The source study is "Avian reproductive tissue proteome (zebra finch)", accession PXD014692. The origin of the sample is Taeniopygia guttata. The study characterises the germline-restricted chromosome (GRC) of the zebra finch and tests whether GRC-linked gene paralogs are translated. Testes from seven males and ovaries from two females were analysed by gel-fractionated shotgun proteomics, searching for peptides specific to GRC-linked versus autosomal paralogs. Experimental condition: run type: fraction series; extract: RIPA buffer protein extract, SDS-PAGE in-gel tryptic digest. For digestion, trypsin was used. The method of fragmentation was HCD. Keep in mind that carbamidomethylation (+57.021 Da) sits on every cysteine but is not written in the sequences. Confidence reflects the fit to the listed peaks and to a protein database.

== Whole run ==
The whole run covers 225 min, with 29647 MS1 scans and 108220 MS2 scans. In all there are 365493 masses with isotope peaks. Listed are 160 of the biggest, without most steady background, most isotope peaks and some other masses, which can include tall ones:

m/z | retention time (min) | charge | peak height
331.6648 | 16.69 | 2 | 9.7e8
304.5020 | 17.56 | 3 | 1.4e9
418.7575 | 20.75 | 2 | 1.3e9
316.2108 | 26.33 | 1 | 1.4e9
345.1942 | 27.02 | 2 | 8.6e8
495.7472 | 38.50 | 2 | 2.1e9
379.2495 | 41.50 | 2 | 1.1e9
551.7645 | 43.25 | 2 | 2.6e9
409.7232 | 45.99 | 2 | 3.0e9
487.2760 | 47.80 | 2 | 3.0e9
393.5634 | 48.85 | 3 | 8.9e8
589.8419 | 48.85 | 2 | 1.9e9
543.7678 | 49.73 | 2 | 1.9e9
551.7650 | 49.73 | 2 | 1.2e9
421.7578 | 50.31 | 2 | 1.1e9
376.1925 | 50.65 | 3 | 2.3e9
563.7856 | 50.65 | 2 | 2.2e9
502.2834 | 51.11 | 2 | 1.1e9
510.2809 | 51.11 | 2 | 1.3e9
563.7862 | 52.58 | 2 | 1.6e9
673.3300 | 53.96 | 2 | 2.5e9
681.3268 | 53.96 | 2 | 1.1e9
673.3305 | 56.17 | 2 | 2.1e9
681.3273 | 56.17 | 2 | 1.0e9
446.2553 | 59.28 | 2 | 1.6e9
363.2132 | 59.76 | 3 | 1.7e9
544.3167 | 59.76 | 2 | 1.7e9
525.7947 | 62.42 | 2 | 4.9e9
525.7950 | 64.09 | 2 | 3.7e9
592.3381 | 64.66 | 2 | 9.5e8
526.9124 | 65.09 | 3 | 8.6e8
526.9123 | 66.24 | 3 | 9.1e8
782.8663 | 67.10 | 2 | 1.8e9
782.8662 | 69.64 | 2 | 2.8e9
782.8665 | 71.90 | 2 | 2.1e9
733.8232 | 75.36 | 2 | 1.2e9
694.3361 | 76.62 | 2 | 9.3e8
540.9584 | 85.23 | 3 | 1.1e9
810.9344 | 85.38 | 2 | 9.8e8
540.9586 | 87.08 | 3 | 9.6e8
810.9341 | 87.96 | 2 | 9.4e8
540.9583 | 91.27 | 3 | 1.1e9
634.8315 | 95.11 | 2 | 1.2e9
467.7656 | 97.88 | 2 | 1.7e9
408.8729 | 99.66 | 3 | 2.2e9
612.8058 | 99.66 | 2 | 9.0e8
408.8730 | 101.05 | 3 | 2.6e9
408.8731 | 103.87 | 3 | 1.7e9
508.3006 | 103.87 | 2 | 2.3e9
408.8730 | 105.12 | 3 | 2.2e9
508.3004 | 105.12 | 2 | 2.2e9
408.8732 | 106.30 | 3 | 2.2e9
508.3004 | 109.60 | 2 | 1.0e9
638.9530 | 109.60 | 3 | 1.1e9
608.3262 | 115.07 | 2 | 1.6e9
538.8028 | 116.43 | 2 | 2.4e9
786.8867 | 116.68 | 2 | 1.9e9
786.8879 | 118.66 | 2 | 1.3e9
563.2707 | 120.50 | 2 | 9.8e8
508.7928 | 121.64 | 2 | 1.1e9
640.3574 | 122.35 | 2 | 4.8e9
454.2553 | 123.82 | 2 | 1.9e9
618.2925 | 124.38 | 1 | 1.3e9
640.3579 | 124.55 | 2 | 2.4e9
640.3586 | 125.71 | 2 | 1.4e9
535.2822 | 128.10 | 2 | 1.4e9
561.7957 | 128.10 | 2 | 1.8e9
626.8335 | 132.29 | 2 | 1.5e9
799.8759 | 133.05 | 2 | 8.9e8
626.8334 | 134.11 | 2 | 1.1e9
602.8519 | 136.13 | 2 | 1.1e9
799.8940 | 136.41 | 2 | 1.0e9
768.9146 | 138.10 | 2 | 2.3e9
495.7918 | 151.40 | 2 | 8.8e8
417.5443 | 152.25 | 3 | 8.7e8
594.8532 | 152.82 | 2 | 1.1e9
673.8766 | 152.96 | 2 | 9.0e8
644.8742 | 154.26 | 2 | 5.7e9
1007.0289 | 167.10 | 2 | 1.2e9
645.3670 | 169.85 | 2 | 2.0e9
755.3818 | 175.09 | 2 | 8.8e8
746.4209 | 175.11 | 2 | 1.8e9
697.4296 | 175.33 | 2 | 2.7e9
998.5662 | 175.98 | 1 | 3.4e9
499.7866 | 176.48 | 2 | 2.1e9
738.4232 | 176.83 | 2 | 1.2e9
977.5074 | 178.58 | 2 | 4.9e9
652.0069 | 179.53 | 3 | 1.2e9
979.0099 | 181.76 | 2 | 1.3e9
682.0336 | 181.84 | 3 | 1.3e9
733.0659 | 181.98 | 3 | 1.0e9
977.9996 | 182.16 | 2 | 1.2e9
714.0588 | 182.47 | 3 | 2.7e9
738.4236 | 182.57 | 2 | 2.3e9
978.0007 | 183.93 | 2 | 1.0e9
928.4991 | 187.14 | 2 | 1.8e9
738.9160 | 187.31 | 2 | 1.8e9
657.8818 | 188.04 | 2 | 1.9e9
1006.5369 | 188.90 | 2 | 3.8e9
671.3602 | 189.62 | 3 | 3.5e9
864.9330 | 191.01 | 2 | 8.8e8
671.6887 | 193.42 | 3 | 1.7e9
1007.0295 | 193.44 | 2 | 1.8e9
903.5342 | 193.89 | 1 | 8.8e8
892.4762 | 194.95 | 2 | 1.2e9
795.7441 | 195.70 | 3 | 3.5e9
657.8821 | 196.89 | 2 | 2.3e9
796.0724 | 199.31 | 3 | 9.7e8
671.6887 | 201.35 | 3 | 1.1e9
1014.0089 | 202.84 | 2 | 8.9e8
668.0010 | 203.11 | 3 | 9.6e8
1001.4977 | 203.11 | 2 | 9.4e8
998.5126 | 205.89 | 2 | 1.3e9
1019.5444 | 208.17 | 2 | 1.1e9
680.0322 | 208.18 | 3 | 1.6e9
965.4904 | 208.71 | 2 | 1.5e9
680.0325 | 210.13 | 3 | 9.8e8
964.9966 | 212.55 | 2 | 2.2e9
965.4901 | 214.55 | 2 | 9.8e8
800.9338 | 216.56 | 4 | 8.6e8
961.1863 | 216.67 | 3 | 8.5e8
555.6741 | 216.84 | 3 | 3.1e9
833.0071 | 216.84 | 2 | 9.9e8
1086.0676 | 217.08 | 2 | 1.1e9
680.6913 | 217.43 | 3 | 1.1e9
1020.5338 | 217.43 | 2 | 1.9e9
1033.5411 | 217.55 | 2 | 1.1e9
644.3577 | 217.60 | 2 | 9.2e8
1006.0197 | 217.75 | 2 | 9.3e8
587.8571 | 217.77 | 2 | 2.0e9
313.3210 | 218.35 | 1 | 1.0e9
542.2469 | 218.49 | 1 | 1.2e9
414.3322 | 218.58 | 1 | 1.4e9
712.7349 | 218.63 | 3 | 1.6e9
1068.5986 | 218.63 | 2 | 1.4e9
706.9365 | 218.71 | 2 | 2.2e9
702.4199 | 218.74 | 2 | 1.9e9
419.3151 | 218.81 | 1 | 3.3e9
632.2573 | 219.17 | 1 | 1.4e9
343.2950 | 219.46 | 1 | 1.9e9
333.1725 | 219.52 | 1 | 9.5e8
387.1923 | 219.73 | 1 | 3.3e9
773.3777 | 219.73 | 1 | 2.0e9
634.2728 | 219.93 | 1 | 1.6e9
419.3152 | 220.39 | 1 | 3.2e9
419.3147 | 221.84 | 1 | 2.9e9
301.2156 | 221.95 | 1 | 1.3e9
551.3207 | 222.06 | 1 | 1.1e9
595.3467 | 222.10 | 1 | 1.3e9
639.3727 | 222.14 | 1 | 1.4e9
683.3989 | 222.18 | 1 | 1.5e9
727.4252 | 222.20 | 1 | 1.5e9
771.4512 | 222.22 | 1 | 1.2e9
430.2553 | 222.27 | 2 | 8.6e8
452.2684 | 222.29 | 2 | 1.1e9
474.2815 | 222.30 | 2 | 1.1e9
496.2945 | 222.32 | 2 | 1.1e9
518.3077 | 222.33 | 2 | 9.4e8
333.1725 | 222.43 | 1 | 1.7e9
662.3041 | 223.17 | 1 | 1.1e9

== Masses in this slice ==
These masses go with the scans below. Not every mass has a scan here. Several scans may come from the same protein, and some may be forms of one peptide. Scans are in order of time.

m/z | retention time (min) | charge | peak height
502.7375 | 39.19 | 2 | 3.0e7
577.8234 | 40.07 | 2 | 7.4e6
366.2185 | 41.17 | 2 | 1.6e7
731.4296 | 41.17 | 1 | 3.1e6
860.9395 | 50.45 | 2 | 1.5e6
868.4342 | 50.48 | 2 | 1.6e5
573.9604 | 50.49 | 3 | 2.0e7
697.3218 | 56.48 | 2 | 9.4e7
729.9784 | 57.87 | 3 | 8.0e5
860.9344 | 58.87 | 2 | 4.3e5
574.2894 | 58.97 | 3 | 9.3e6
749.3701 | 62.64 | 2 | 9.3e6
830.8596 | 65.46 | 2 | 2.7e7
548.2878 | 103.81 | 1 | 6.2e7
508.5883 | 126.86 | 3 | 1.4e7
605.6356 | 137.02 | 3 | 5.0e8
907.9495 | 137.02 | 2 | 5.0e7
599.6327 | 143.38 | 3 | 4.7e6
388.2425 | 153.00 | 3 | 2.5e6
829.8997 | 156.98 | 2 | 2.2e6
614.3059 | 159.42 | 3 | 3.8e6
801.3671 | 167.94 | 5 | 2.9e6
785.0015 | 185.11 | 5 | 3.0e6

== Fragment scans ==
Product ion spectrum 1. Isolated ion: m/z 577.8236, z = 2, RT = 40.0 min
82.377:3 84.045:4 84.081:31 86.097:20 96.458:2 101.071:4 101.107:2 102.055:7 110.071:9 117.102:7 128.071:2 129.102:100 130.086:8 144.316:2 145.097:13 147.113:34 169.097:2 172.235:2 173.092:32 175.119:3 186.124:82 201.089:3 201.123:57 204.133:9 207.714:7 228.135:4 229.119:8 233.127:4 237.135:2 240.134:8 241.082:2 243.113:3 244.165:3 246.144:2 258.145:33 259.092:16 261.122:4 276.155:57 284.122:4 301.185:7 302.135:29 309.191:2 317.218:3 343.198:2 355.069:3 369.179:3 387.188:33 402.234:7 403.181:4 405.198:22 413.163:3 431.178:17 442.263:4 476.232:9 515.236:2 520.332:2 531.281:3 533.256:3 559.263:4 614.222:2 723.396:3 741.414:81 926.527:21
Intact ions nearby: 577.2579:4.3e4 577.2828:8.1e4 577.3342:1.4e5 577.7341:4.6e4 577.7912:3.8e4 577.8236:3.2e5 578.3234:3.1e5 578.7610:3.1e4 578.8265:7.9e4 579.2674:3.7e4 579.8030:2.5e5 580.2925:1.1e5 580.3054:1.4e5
Annotation: y1 +K at 147.11 | y2 +P at 244.17 | y3 +G at 301.19 | y4 +T at 402.23 | y5 +E at 531.28 | y7 +PL at 741.41 | y9 +GK at 926.53 | b2 +DI at 229.12 | y1-H2O at 129.10 | y1-NH3 at 130.09 | y7-H2O at 723.40 | a2 at 201.12 | a3 at 258.15 | E-H2O immonium at 84.05 | K-NH3 immonium at 84.08 | L/I immonium at 86.10 | K immonium at 101.11 | E immonium at 102.06
Candidates: {"DIGKPLETGPK": "99%"}

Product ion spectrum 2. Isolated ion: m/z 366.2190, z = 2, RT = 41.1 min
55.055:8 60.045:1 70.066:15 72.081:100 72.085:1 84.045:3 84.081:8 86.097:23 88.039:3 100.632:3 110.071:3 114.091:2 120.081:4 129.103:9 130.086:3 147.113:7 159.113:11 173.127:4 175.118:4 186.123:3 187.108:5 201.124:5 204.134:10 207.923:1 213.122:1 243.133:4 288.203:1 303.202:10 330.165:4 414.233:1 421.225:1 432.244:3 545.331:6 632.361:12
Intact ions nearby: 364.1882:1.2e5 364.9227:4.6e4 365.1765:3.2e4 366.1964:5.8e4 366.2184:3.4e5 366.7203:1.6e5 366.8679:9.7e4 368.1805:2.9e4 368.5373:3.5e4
Annotation: y1 +K at 147.11 | y2 +G at 204.13 | y3 +V at 303.20 | y4 +E at 432.24 | y5 +L at 545.33 | y6 +S at 632.36 | b2 +VS at 187.11 | y1-H2O at 129.10 | y1-NH3 at 130.09 | y2-H2O at 186.12 | y4-H2O at 414.23 | a2 at 159.11 | int. SL-CO at 173.13 | int. SL at 201.12 | int. LE at 243.13 | int. SLE at 330.17 | S immonium at 60.05 | V immonium at 72.08 | E-H2O immonium at 84.05 | K-NH3 immonium at 84.08 | L/I immonium at 86.10
Candidates: {"VSLEVGK": "99%"}

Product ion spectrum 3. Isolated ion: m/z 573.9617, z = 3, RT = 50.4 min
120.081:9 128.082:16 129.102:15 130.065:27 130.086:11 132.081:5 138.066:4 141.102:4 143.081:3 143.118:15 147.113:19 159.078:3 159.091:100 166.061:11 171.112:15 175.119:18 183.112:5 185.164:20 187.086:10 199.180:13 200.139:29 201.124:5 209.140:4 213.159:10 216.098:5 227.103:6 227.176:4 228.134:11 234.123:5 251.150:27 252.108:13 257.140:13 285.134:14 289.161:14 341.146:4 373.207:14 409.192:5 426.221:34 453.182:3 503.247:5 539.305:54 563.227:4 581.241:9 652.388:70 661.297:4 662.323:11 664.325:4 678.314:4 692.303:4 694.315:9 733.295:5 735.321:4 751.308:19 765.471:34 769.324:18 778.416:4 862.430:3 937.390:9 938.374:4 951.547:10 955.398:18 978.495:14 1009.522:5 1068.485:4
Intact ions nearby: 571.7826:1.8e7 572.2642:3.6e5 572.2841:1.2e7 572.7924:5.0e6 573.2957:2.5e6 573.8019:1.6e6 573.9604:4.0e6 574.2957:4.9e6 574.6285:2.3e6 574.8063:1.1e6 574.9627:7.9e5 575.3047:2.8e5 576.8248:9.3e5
Annotation: y1 +R at 175.12 | y2 +N at 289.16 | y3 +H at 426.22 | y4 +I at 539.31 | y5 +I at 652.39 | y6 +I at 765.47 | y7 +W at 951.55 | b2 +HN at 252.11 | b4 +NS at 453.18 | b5 +Q at 581.24 | b7 +ST at 769.32 | b8 +W at 955.40 | b9 +I at 1068.49 | y3-NH3 at 409.19 | b5-H2O at 563.23 | b7-H2O at 751.31 | b8-H2O at 937.39 | b8-NH3 at 938.37 | int. II-CO at 199.18 | int. SQ at 216.10 | int. II at 227.18 | int. IH at 251.15 | W immonium at 159.09
Candidates: {"HNNSQSTWIIIHNR": "99%"}

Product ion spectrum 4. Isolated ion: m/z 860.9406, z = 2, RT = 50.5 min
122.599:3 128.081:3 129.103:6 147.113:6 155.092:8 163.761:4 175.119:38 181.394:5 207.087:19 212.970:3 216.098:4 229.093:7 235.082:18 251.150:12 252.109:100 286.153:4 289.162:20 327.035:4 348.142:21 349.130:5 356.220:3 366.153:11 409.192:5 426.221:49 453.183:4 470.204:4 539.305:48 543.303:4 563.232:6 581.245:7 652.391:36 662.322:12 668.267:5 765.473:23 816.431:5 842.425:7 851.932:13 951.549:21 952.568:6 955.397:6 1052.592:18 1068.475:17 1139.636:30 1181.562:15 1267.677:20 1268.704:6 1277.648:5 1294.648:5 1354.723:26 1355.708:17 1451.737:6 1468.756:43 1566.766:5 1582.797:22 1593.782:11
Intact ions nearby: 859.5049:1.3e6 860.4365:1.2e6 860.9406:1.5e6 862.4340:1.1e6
Annotation: y1 +R at 175.12 | y2 +N at 289.16 | y3 +H at 426.22 | y4 +I at 539.31 | y5 +I at 652.39 | y6 +I at 765.47 | y7 +W at 951.55 | y8 +T at 1052.59 | y9 +S at 1139.64 | y10 +Q at 1267.68 | y11 +S at 1354.72 | y12 +N at 1468.76 | y13 +N at 1582.80 | b2 +HN at 252.11 | b3 +N at 366.15 | b4 +S at 453.18 | b5 +Q at 581.25 | b6 +S at 668.27 | b8 +TW at 955.40 | b9 +I at 1068.48 | b10 +I at 1181.56 | b11 +I at 1294.65 | y3-NH3 at 409.19 | y12-NH3 at 1451.74 | b2-NH3 at 235.08 | b3-H2O at 348.14 | b3-NH3 at 349.13 | b5-H2O at 563.23 | b11-NH3 at 1277.65 | precursor-NH3^2 at 851.93 | int. SQ at 216.10 | int. NN at 229.09 | int. IH at 251.15
Candidates: {"HNNSQSTWIIIHNR as its M+1 isotope": "99%"}

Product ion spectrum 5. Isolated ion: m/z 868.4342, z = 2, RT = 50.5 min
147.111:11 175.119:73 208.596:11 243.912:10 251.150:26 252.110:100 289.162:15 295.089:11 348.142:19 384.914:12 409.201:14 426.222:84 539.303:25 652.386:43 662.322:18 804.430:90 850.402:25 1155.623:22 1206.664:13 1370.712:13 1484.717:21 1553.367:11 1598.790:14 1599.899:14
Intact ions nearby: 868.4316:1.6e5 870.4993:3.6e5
Against scan 3, the neutral mass is about 15.99 Da heavier. Shared peaks include scan 3's b2, y1, y2, y3, y4 and y5.
Annotation: y1 +R at 175.12 | y2 +N at 289.16 | y3 +H at 426.22 | y4 +I at 539.30 | y5 +I at 652.39 | y9 at 1155.62 | y11 +SQ at 1370.71 | y13 +NN at 1598.79 | b2 +HN at 252.11 | b3-H2O at 348.14 | int. IH at 251.15
Candidates: {"HNNSQSTW[Oxidation]IIIHNR": "70%"}

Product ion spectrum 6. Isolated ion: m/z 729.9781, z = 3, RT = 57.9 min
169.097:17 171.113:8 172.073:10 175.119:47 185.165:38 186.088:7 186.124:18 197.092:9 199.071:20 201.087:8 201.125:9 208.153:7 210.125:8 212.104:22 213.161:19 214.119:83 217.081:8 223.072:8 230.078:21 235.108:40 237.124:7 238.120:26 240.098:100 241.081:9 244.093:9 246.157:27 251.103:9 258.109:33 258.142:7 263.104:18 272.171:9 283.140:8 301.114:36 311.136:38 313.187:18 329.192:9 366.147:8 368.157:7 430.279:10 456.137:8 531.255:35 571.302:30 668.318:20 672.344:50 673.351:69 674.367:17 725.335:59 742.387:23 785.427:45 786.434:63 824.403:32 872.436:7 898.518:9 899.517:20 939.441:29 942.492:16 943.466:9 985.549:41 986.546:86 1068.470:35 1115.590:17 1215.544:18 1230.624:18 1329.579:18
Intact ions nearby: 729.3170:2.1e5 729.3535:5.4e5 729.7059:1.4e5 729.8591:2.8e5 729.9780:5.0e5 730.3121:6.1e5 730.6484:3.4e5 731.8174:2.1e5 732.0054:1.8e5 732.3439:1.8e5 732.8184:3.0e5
Annotation: y1 +R at 175.12 | y2 +A at 246.16 | y5 +STD[Dehydrated] at 531.26 | y6 +H at 668.32 | y7 +G at 725.34 | y8 +V at 824.40 | y9 +D at 939.44 | y10 +E at 1068.47 | y11 +F at 1215.54 | y12 +N at 1329.58 | b2 +EQ at 258.11 | b2-H2O at 240.10 | b2-NH3 at 241.08 | b3-H2O at 311.14 | b4-H2O at 368.16 | int. AGG at 186.09 | int. GGD at 230.08 | int. GDA at 244.09 | int. AGGD at 301.11
Candidates: {"EQAGGDATENFEDVGHSTD[Dehydrated]AR": "50%", "EQAGGDATENFEDVGHST[Dehydrated]DAR": "25%", "EQAGGDATENFEDVGHS[Dehydrated]TDAR": "15%"}
Same sequence; the site is what is uncertain.

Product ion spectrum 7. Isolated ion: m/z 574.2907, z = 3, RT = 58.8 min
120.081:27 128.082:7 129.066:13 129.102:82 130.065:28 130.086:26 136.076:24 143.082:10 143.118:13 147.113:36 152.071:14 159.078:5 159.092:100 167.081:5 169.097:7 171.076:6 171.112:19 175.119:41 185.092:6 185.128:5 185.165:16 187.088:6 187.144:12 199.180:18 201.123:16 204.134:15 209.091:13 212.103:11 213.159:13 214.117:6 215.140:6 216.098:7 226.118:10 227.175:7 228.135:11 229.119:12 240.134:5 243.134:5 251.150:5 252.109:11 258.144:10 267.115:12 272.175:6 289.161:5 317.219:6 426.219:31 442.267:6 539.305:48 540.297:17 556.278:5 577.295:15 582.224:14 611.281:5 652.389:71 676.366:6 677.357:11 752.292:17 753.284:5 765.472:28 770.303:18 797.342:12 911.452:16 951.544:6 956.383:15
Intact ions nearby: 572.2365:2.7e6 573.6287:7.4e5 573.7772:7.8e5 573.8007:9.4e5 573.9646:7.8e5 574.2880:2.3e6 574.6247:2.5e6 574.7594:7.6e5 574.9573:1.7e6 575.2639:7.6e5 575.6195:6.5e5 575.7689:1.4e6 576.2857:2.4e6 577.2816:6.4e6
Against scan 3, the neutral mass is about 0.99 Da heavier. Recurring here: scan 3's b2, y1, y2, y3, y4, y5, y6 and y7. Shifted by that mass: scan 3's b5 to 582.22, b7 to 770.30, b8 to 956.38.
Annotation: y1 +R at 175.12 | y2 +N at 289.16 | y3 +H at 426.22 | y4 +I at 539.31 | y5 +I at 652.39 | y6 +I at 765.47 | y7 +W at 951.54 | b2 +HN at 252.11 | b5 +NSQ[Deamidated] at 582.22 | b7 +ST at 770.30 | b8 +W at 956.38 | b7-H2O at 752.29 | b7-NH3 at 753.28 | W immonium at 159.09
Candidates: {"HNNSQ[Deamidated]STWIIIHNR": "50%", "HNN[Deamidated]SQSTWIIIHNR": "40%", "HN[Deamidated]NSQSTWIIIHNR": "5%"}
Same sequence; the site is what is uncertain.

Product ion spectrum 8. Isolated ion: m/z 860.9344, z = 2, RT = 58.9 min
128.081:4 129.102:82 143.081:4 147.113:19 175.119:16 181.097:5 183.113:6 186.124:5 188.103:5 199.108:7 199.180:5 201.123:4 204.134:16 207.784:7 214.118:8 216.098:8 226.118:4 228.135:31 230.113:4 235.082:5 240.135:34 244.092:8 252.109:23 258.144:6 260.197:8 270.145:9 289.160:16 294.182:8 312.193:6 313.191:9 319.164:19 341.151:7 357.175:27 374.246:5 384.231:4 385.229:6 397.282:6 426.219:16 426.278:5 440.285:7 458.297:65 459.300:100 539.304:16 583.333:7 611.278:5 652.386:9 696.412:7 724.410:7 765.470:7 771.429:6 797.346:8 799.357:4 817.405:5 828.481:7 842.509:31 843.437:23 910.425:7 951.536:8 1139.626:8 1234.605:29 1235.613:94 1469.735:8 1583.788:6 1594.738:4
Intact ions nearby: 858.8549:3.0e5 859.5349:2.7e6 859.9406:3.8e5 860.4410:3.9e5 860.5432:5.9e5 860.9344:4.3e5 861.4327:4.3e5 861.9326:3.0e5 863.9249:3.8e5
Relative to scan 3, this peptide measures about 0.99 Da heavier. Shared peaks include scan 3's b2, y1, y2, y3, y4, y5 and y6.
Annotation: y1 +R at 175.12 | y2 +N at 289.16 | y3 +H at 426.22 | y4 +I at 539.30 | y5 +I at 652.39 | y6 +I at 765.47 | y9 +STW at 1139.63 | y12 +NSQ[Deamidated] at 1469.74 | y13 +N at 1583.79 | b2 +HN at 252.11 | b2-NH3 at 235.08
Candidates: {"HNNSQ[Deamidated]STWIIIHNR": "55%", "HNN[Deamidated]SQSTWIIIHNR": "30%"}
Same sequence; the site is what is uncertain.

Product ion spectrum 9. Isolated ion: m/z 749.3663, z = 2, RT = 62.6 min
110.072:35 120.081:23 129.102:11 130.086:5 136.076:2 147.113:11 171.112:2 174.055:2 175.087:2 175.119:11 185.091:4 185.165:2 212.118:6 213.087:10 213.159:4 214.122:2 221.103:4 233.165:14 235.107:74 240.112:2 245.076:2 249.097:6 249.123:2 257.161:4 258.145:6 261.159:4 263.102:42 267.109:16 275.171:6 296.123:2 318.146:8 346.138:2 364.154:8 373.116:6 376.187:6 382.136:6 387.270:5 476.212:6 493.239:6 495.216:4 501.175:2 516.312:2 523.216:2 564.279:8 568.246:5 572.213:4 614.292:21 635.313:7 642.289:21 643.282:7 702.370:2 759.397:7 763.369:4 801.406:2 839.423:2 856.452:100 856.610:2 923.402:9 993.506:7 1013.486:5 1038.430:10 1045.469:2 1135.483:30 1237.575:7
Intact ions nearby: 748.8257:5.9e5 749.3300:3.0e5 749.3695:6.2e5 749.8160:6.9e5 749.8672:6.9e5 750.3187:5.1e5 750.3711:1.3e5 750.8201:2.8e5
Annotation: y1 +R at 175.12 | y3 +VL at 387.27 | y4 +E at 516.31 | y6 +GE at 702.37 | y7 +G at 759.40 | y8 +P at 856.45 | y9 +H at 993.51 | y11 +DE at 1237.58 | b2 +FL at 261.16 | b3 +D at 376.19 | b5 +EH at 642.29 | y8-NH3 at 839.42 | a2 at 233.17 | a5 at 614.29 | int. DEH at 382.14 | int. LDEH at 495.22 | H immonium at 110.07 | F immonium at 120.08
Candidates: {"FLDEHPGGEEVLR": "90%"}

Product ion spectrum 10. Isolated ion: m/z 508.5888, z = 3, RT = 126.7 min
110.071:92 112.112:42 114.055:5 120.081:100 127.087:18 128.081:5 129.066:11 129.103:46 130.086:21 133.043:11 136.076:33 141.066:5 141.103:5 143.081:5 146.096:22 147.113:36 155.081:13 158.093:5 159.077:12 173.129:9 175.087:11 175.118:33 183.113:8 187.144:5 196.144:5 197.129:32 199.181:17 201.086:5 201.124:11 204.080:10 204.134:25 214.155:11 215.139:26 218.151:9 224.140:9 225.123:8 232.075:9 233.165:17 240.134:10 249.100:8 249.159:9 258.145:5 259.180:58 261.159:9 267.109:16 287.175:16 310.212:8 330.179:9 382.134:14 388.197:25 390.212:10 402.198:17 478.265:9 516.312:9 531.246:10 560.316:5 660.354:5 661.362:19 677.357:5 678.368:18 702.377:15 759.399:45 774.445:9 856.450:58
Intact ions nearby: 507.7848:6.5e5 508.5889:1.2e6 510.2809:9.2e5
Relative to scan 9, this peptide measures about 26.03 Da heavier. The peaks in common include that scan's y1, y4, y6, y7 and y8.
Annotation: y1 +R at 175.12 | y4 +EVL at 516.31 | y6 +GE at 702.38 | y7 +G at 759.40 | y8 +P at 856.45 | b2 +[Delta:H(2)C(2)]-FL at 287.18 | b3 +D at 402.20 | b4 +E at 531.25 | y1-NH3 at 158.09 | a1 at 146.10 | a2 at 259.18 | int. PG-CO at 127.09 | int. PG at 155.08 | int. EH at 267.11 | int. DEH at 382.13 | H immonium at 110.07 | F immonium at 120.08
Candidates: {"[Delta:H(2)C(2)]-FLDEHPGGEEVLR": "80%"}

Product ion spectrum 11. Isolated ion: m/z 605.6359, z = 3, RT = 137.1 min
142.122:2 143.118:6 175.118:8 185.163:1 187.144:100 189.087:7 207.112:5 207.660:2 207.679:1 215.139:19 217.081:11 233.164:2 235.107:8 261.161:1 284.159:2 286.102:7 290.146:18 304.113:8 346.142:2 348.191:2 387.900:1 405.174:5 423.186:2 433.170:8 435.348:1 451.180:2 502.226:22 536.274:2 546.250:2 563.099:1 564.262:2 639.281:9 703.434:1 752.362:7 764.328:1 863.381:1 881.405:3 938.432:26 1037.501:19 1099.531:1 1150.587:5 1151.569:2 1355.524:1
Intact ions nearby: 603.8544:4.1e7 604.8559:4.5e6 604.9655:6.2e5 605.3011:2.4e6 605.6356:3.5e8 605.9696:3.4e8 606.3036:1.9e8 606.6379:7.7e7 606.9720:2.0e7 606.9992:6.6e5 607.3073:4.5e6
Annotation: y1 +R at 175.12 | y2 +D at 290.15 | y3 +D at 405.17 | y4 +P at 502.23 | y5 +H at 639.28 | y6 +L at 752.36 | y7 +E at 881.41 | y8 +G at 938.43 | y9 +V at 1037.50 | y10 +I at 1150.59 | b2 +TL at 215.14 | b3-H2O at 284.16 | a2 at 187.14 | int. SE-CO at 189.09 | int. SF-CO at 207.11 | int. SE at 217.08 | int. FI-CO at 233.16 | int. SF at 235.11 | int. FI at 261.16 | int. SES-H2O at 286.10 | int. SES at 304.11 | int. SFI at 348.19 | int. SESF at 451.18
Candidates: {"TLSESFIVGELHPDDR": "99%"}

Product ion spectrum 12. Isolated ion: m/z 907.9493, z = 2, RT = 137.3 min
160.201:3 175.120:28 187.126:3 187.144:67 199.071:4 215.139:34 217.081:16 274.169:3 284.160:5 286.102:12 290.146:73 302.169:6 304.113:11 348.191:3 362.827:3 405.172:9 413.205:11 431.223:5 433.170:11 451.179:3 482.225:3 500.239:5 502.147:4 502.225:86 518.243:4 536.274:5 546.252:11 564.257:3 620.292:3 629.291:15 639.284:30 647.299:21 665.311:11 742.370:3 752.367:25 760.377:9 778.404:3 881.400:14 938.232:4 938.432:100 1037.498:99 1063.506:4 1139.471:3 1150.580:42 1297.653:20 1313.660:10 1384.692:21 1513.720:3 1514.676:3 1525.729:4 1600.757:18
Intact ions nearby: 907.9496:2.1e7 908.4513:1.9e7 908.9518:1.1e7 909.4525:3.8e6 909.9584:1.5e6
The same neutral mass as scan 11, at another charge and at about the same time. The peaks in common include scan 11's y3, y4, y5, y6, y7, y8, y9 and y10.
Annotation: y1 +R at 175.12 | y2 +D at 290.15 | y3 +D at 405.17 | y4 +P at 502.23 | y5 +H at 639.28 | y6 +L at 752.37 | y7 +E at 881.40 | y8 +G at 938.43 | y9 +V at 1037.50 | y10 +I at 1150.58 | y11 +F at 1297.65 | y12 +S at 1384.69 | y13 +E at 1513.72 | y14 +S at 1600.76 | b2 +TL at 215.14 | b3 +S at 302.17 | b5 +ES at 518.24 | b6 +F at 665.31 | b7 +I at 778.40 | b12 at 1313.66 | b14 +PD at 1525.73 | b3-H2O at 284.16 | b4-H2O at 413.21 | b5-H2O at 500.24 | b6-H2O at 647.30 | b7-H2O at 760.38 | a2 at 187.14 | int. SE-H2O at 199.07 | int. SE at 217.08 | int. SES-H2O at 286.10 | int. SES at 304.11 | int. SFI at 348.19 | int. SESF at 451.18
Candidates: {"TLSESFIVGELHPDDR": "99%"}

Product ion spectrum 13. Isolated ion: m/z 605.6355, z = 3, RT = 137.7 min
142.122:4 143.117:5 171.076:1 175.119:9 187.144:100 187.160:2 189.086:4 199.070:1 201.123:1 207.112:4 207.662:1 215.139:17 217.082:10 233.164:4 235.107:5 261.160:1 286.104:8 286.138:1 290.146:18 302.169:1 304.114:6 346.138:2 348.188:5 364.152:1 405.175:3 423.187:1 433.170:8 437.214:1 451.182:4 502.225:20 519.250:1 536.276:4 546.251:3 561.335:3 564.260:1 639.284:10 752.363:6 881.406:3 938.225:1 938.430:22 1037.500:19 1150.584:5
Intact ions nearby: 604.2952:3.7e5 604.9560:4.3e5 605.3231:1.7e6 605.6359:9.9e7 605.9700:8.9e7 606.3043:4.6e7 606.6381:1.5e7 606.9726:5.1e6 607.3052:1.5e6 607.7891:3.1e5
The same neutral mass as scan 12, at another charge and at about the same time. The peaks in common include that scan's y3, y4, y5, y6, y7, y8, y9 and y10.
Annotation: y1 +R at 175.12 | y2 +D at 290.15 | y3 +D at 405.18 | y4 +P at 502.23 | y5 +H at 639.28 | y6 +L at 752.36 | y7 +E at 881.41 | y8 +G at 938.43 | y9 +V at 1037.50 | y9^2 at 519.25 | y10 +I at 1150.58 | b2 +TL at 215.14 | b3 +S at 302.17 | a2 at 187.14 | int. SE-CO at 189.09 | int. SE-H2O at 199.07 | int. LS at 201.12 | int. SF-CO at 207.11 | int. SE at 217.08 | int. FI-CO at 233.16 | int. SF at 235.11 | int. FI at 261.16 | int. SES-H2O at 286.10 | int. VGE at 286.14 | int. SES at 304.11 | int. ESF-H2O at 346.14 | int. SFI at 348.19 | int. ESF at 364.15 | int. GELH at 437.21 | int. SESF at 451.18
Candidates: {"TLSESFIVGELHPDDR": "99%"}

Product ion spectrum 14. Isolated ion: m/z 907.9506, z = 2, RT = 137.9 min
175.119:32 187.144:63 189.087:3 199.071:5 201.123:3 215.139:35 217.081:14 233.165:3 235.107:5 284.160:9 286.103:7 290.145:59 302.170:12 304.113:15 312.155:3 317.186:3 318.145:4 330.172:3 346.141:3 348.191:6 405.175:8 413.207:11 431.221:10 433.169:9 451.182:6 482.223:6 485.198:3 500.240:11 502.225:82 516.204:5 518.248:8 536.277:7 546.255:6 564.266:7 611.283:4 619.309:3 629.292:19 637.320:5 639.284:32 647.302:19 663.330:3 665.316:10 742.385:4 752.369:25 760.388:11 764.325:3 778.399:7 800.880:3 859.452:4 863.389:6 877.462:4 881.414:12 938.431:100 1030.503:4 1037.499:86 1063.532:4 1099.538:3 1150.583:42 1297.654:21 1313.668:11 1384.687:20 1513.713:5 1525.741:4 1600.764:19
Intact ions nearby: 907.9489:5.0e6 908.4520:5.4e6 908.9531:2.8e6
The same neutral mass as scan 11, at another charge. The peaks in common include scan 11's y3, y4, y5, y6, y7, y8, y9 and y10.
Annotation: y1 +R at 175.12 | y2 +D at 290.15 | y3 +D at 405.18 | y4 +P at 502.23 | y5 +H at 639.28 | y6 +L at 752.37 | y7 +E at 881.41 | y8 +G at 938.43 | y9 +V at 1037.50 | y10 +I at 1150.58 | y11 +F at 1297.65 | y12 +S at 1384.69 | y13 +E at 1513.71 | y14 +S at 1600.76 | y14^2 at 800.88 | b2 +TL at 215.14 | b3 +S at 302.17 | b5 +ES at 518.25 | b6 +F at 665.32 | b7 +I at 778.40 | b8 +V at 877.46 | b10 +GE at 1063.53 | b12 +LH at 1313.67 | b14 +PD at 1525.74 | y4-NH3 at 485.20 | y7-H2O at 863.39 | b3-H2O at 284.16 | b4-H2O at 413.21 | b5-H2O at 500.24 | b6-H2O at 647.30 | b7-H2O at 760.39 | b8-H2O at 859.45 | a2 at 187.14 | a6 at 637.32 | int. SE-CO at 189.09 | int. SE-H2O at 199.07 | int. LS at 201.12 | int. SE at 217.08 | int. SF at 235.11 | int. SES-H2O at 286.10 | int. SES at 304.11 | int. SFI at 348.19 | int. SESF at 451.18
Candidates: {"TLSESFIVGELHPDDR": "99%"}

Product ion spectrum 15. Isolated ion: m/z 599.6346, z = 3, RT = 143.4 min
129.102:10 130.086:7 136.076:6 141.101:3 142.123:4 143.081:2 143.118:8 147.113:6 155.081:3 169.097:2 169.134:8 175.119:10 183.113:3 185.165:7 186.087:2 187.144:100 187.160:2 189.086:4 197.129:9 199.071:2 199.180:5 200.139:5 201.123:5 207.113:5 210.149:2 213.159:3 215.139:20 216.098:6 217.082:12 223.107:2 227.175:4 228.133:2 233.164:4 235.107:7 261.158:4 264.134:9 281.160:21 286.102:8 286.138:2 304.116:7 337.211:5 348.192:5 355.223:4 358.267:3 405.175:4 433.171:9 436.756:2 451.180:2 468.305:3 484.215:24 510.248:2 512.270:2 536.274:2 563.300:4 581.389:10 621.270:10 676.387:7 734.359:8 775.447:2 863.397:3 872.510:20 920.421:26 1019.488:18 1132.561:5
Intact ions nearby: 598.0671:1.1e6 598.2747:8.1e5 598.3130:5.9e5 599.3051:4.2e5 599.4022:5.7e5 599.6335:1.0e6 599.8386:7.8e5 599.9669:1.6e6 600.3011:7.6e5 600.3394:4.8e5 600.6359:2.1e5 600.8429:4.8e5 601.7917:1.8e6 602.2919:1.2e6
Annotation: y1 +R at 175.12 | y4 +PD[Dehydrated]D at 484.22 | y5 +H at 621.27 | y6 +L at 734.36 | y7 +E at 863.40 | y8 +G at 920.42 | y9 +V at 1019.49 | y9^2 at 510.25 | y10 +I at 1132.56 | b2 +TL at 215.14 | b2-H2O at 197.13 | a2 at 187.14 | int. LS-H2O at 183.11 | int. IV-CO at 185.17 | int. SE-CO at 189.09 | int. SE-H2O at 199.07 | int. LS at 201.12 | int. SF-CO at 207.11 | int. IV at 213.16 | int. SE at 217.08 | int. FI-CO at 233.16 | int. SF at 235.11 | int. FI at 261.16 | int. SES-H2O at 286.10 | int. VGE at 286.14 | int. SES at 304.12 | int. SFI at 348.19 | int. SESF at 451.18
Candidates: {"TLSESFIVGELHPD[Dehydrated]DR": "45%", "TLSESFIVGELHPDD[Dehydrated]R": "40%"}
Same sequence; the site is what is uncertain.

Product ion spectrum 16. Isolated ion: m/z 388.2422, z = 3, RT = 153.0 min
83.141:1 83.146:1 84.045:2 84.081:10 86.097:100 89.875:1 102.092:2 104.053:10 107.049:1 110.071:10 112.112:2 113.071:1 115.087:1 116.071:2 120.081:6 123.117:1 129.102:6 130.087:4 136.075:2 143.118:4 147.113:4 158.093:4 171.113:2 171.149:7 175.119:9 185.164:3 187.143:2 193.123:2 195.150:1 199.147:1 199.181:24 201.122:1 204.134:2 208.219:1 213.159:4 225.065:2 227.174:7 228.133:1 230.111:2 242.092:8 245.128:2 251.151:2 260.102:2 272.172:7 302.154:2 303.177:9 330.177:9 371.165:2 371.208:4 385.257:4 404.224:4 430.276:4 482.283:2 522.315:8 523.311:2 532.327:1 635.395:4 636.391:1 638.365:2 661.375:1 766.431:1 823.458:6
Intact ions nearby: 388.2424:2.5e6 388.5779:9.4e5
Annotation: y1 +R at 175.12 | y2 +P at 272.17 | y3 +L at 385.26 | y4 +H at 522.32 | y5 +L at 635.40 | y6 +M at 766.43 | y7 +G at 823.46 | b2 +LL at 227.17 | y1-NH3 at 158.09 | a2 at 199.18 | int. LG-CO at 143.12 | int. LG at 171.11 | int. LH at 251.15 | int. LGM at 302.15 | L/I immonium at 86.10 | M immonium at 104.05 | H immonium at 110.07
Candidates: {"LLLGMLHLPR": "99%"}

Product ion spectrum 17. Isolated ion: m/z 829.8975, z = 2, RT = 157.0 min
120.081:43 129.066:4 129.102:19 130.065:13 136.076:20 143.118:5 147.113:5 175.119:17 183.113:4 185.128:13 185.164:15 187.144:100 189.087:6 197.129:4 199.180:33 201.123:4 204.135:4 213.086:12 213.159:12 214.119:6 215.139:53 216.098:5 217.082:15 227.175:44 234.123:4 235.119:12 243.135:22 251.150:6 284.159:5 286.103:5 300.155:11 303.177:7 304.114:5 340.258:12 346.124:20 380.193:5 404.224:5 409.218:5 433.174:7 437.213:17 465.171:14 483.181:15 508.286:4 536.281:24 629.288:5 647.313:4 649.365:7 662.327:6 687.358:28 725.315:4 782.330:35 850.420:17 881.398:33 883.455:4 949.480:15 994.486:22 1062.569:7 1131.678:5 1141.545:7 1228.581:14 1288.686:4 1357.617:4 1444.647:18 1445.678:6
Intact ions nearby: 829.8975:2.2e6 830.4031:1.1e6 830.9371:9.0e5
Relative to scan 12, the neutral mass is about 156.10 Da lighter. Shared peaks include scan 12's b2. Moved by the same mass: scan 12's y4 to 346.12 (y3 here), y5 to 483.18 (y4 here), y8 to 782.33 (y7 here), y9 to 881.40 (y8 here), y10 to 994.49 (y9 here).
Annotation: y3 +PDD at 346.12 | y4 +H at 483.18 | y6 +EL at 725.32 | y7 +G at 782.33 | y8 +V at 881.40 | y9 +I at 994.49 | y10 +F at 1141.55 | y11 +S at 1228.58 | y12 +E at 1357.62 | y13 +S at 1444.65 | b2 +TL at 215.14 | y4-H2O at 465.17 | b2-H2O at 197.13 | b3-H2O at 284.16 | b6-H2O at 647.31 | a2 at 187.14 | int. LS-H2O at 183.11 | int. IV-CO at 185.16 | int. SE-CO at 189.09 | int. LS at 201.12 | int. PD at 213.09 | int. IV at 213.16 | int. SE at 217.08 | int. HP at 235.12 | int. EL at 243.14 | int. LH at 251.15 | int. SES-H2O at 286.10 | int. GEL at 300.16 | int. SES at 304.11 | int. ELH at 380.19 | int. GELH at 437.21 | F immonium at 120.08
Candidates: {"TLSESFIVGELHPDD": "99%"}

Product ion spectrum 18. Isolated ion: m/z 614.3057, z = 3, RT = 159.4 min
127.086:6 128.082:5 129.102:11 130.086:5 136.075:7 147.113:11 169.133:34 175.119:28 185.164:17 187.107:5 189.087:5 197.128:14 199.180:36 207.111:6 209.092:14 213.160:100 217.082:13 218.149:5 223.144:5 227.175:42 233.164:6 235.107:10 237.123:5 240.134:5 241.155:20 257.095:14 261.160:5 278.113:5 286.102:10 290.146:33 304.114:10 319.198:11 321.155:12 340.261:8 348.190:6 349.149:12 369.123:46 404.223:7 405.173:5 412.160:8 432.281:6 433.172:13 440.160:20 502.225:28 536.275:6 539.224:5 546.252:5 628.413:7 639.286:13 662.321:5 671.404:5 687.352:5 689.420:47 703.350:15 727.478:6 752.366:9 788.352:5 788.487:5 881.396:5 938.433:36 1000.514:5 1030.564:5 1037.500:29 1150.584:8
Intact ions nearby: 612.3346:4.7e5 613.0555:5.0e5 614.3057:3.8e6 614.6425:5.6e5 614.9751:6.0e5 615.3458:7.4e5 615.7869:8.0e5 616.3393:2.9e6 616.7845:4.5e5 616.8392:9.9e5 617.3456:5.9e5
Against scan 14, the neutral mass is about 26.01 Da heavier. Shared peaks include that scan's y2, y3, y4, y5, y6, y8, y9 and y10. Moved by the same mass: scan 14's b2 to 241.16.
Annotation: y1 +R at 175.12 | y2 +D at 290.15 | y3 +D at 405.17 | y4 +P at 502.23 | y5 +H at 639.29 | y6 +L at 752.37 | y8 +GE at 938.43 | y9 +V at 1037.50 | y10 +I at 1150.58 | b2 +[Delta:H(2)C(2)]-TL at 241.16 | b2-H2O at 223.14 | a2 at 213.16 | int. SES-H2O at 286.10 | int. SES at 304.11 | int. SFI at 348.19
Candidates: {"[Delta:H(2)C(2)]-TLSESFIVGELHPDDR": "85%"}

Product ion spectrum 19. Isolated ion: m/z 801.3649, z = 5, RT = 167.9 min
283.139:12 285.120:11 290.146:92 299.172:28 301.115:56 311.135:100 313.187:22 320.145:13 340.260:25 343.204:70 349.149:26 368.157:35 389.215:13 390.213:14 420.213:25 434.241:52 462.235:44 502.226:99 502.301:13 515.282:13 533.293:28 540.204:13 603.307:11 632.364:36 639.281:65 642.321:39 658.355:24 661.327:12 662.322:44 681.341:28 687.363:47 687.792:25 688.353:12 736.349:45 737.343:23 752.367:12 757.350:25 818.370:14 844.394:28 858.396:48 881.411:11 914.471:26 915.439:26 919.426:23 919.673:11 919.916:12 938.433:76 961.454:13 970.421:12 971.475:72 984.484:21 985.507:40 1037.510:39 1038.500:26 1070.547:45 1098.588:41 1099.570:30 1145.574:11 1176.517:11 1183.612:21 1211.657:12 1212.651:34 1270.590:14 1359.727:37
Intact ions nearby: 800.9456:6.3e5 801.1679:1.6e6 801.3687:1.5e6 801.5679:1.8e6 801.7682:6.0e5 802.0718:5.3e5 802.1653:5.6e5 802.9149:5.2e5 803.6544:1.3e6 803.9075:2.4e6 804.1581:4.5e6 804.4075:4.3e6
Annotation: y2 +DR at 290.15 | y4 +PD at 502.23 | y5 +H at 639.28 | y5^2 at 320.15 | y6 +L at 752.37 | y7 +E at 881.41 | y8 +G at 938.43 | y9 +V at 1037.51 | y12^3 +SFI at 462.24 | y18^3 at 681.34 | y26^3 at 961.45 | b3-H2O at 311.14 | b4-H2O at 368.16 | b6-H2O at 540.20 | int. AGGD at 301.12
Candidates: {"EQAGGDATENFEDVGHSTDARTLSESFIVGELHPDDR as its M+1 isotope": "65%", "EQAGGDATEN[Deamidated]FEDVGHSTDARTLSESFIVGELHPDDR": "25%"}
Either deamidation, or the instrument picked a heavier isotope.

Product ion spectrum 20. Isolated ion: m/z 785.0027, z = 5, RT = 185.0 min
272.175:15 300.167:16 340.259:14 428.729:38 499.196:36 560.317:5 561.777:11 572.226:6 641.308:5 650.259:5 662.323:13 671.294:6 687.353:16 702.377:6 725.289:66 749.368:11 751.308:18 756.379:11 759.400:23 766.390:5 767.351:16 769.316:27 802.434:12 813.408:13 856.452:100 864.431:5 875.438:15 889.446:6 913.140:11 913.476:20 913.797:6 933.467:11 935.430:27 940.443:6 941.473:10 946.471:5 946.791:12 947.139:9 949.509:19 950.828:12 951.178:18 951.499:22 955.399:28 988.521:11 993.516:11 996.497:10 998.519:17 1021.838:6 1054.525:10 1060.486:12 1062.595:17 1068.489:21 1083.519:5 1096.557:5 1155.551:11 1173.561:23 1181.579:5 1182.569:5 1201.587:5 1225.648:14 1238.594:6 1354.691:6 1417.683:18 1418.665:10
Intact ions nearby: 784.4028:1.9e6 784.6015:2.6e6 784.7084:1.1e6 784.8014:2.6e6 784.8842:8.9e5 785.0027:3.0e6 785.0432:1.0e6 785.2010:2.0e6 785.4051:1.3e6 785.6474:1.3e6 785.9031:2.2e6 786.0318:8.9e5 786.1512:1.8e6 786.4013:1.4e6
Annotation: y6 at 702.38 | y7 +G at 759.40 | y8 +P at 856.45 | y8^2 at 428.73 | y9 +H at 993.52 | y10^2 +E at 561.78 | y13^2 +FLD at 749.37 | y14^2 +K at 813.41 | y16^2 +VT at 913.48 | y22^3 at 875.44 | y23^3 +I at 913.14 | y24^3 +I at 950.83 | y25^3 +I at 988.52 | b7 at 769.32 | b8 +W at 955.40 | b9 +I at 1068.49 | b10 +I at 1181.58 | b18^2 at 1096.56 | b6-H2O at 650.26 | b7-H2O at 751.31 | int. III at 340.26
Candidates: {"HNNSQSTWIIIHNRIYDVTKFLDEHPGGEEVLR as its M+3 isotope": "90%"}

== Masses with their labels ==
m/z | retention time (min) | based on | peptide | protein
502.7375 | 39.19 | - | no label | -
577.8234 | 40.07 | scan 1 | DIGKPLETGPK | Putative endothelial differentiation-related factor 1 variant 3 (B5G3S7)
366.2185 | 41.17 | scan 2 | VSLEVGK | Putative endothelial differentiation-related factor 1 variant 3 (B5G3S7)
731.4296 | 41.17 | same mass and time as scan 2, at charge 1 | VSLEVGK | Putative endothelial differentiation-related factor 1 variant 3 (B5G3S7)
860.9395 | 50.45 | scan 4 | HNNSQSTWIIIHNR as its M+1 isotope | Cytochrome b5 (A0A674HQI9)
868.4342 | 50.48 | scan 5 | HNNSQSTW[Oxidation]IIIHNR (uncertain) | Cytochrome b5 (A0A674HQI9), if the peptide is right
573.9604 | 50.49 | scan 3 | HNNSQSTWIIIHNR | Cytochrome b5 (A0A674HQI9)
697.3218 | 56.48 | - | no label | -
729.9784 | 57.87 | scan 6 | EQAGGDATENFEDVGHSTD[Dehydrated]AR (site uncertain) | Cytochrome b5 (A0A674HQI9)
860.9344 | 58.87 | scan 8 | HNNSQ[Deamidated]STWIIIHNR (site uncertain) | Cytochrome b5 (A0A674HQI9)
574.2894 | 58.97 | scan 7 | HNNSQ[Deamidated]STWIIIHNR (site uncertain) | Cytochrome b5 (A0A674HQI9)
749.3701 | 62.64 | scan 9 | FLDEHPGGEEVLR | Cytochrome b5 (A0A674HQI9)
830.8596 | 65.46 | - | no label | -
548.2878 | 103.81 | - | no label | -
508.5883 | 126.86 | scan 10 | [Delta:H(2)C(2)]-FLDEHPGGEEVLR (uncertain) | Cytochrome b5 (A0A674HQI9), if the peptide is right
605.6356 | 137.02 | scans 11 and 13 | TLSESFIVGELHPDDR | Cytochrome b5 (A0A674HQI9)
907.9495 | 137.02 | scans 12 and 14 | TLSESFIVGELHPDDR | Cytochrome b5 (A0A674HQI9)
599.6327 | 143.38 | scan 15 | TLSESFIVGELHPD[Dehydrated]DR (site uncertain) | Cytochrome b5 (A0A674HQI9)
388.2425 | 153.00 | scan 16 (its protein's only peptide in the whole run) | LLLGMLHLPR | NELFA (rests on one peptide)
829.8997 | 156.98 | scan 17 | TLSESFIVGELHPDD | Cytochrome b5 (A0A674HQI9)
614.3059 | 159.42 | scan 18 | [Delta:H(2)C(2)]-TLSESFIVGELHPDDR | Cytochrome b5 (A0A674HQI9)
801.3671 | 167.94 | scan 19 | EQAGGDATENFEDVGHSTDARTLSESFIVGELHPDDR as its M+1 isotope (uncertain) | Cytochrome b5 (A0A674HQI9)
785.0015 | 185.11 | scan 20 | HNNSQSTWIIIHNRIYDVTKFLDEHPGGEEVLR as its M+3 isotope | Cytochrome b5 (A0A674HQI9)

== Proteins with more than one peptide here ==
- Scans 1 and 2: 2 peptides of Putative endothelial differentiation-related factor 1 variant 3 (B5G3S7). These scans cover residues 73-79 and 136-146 of its 148 residues.
- Scans 3, 4, 6, 7, 8, 9, 11, 12, 13, 14, 15, 17, 18, 19 and 20: 7 peptides of Cytochrome b5 (LOC100228221, A0A674HQI9). These scans cover residues 25-94 of its 145 residues. Scans 5 and 10 may belong here too.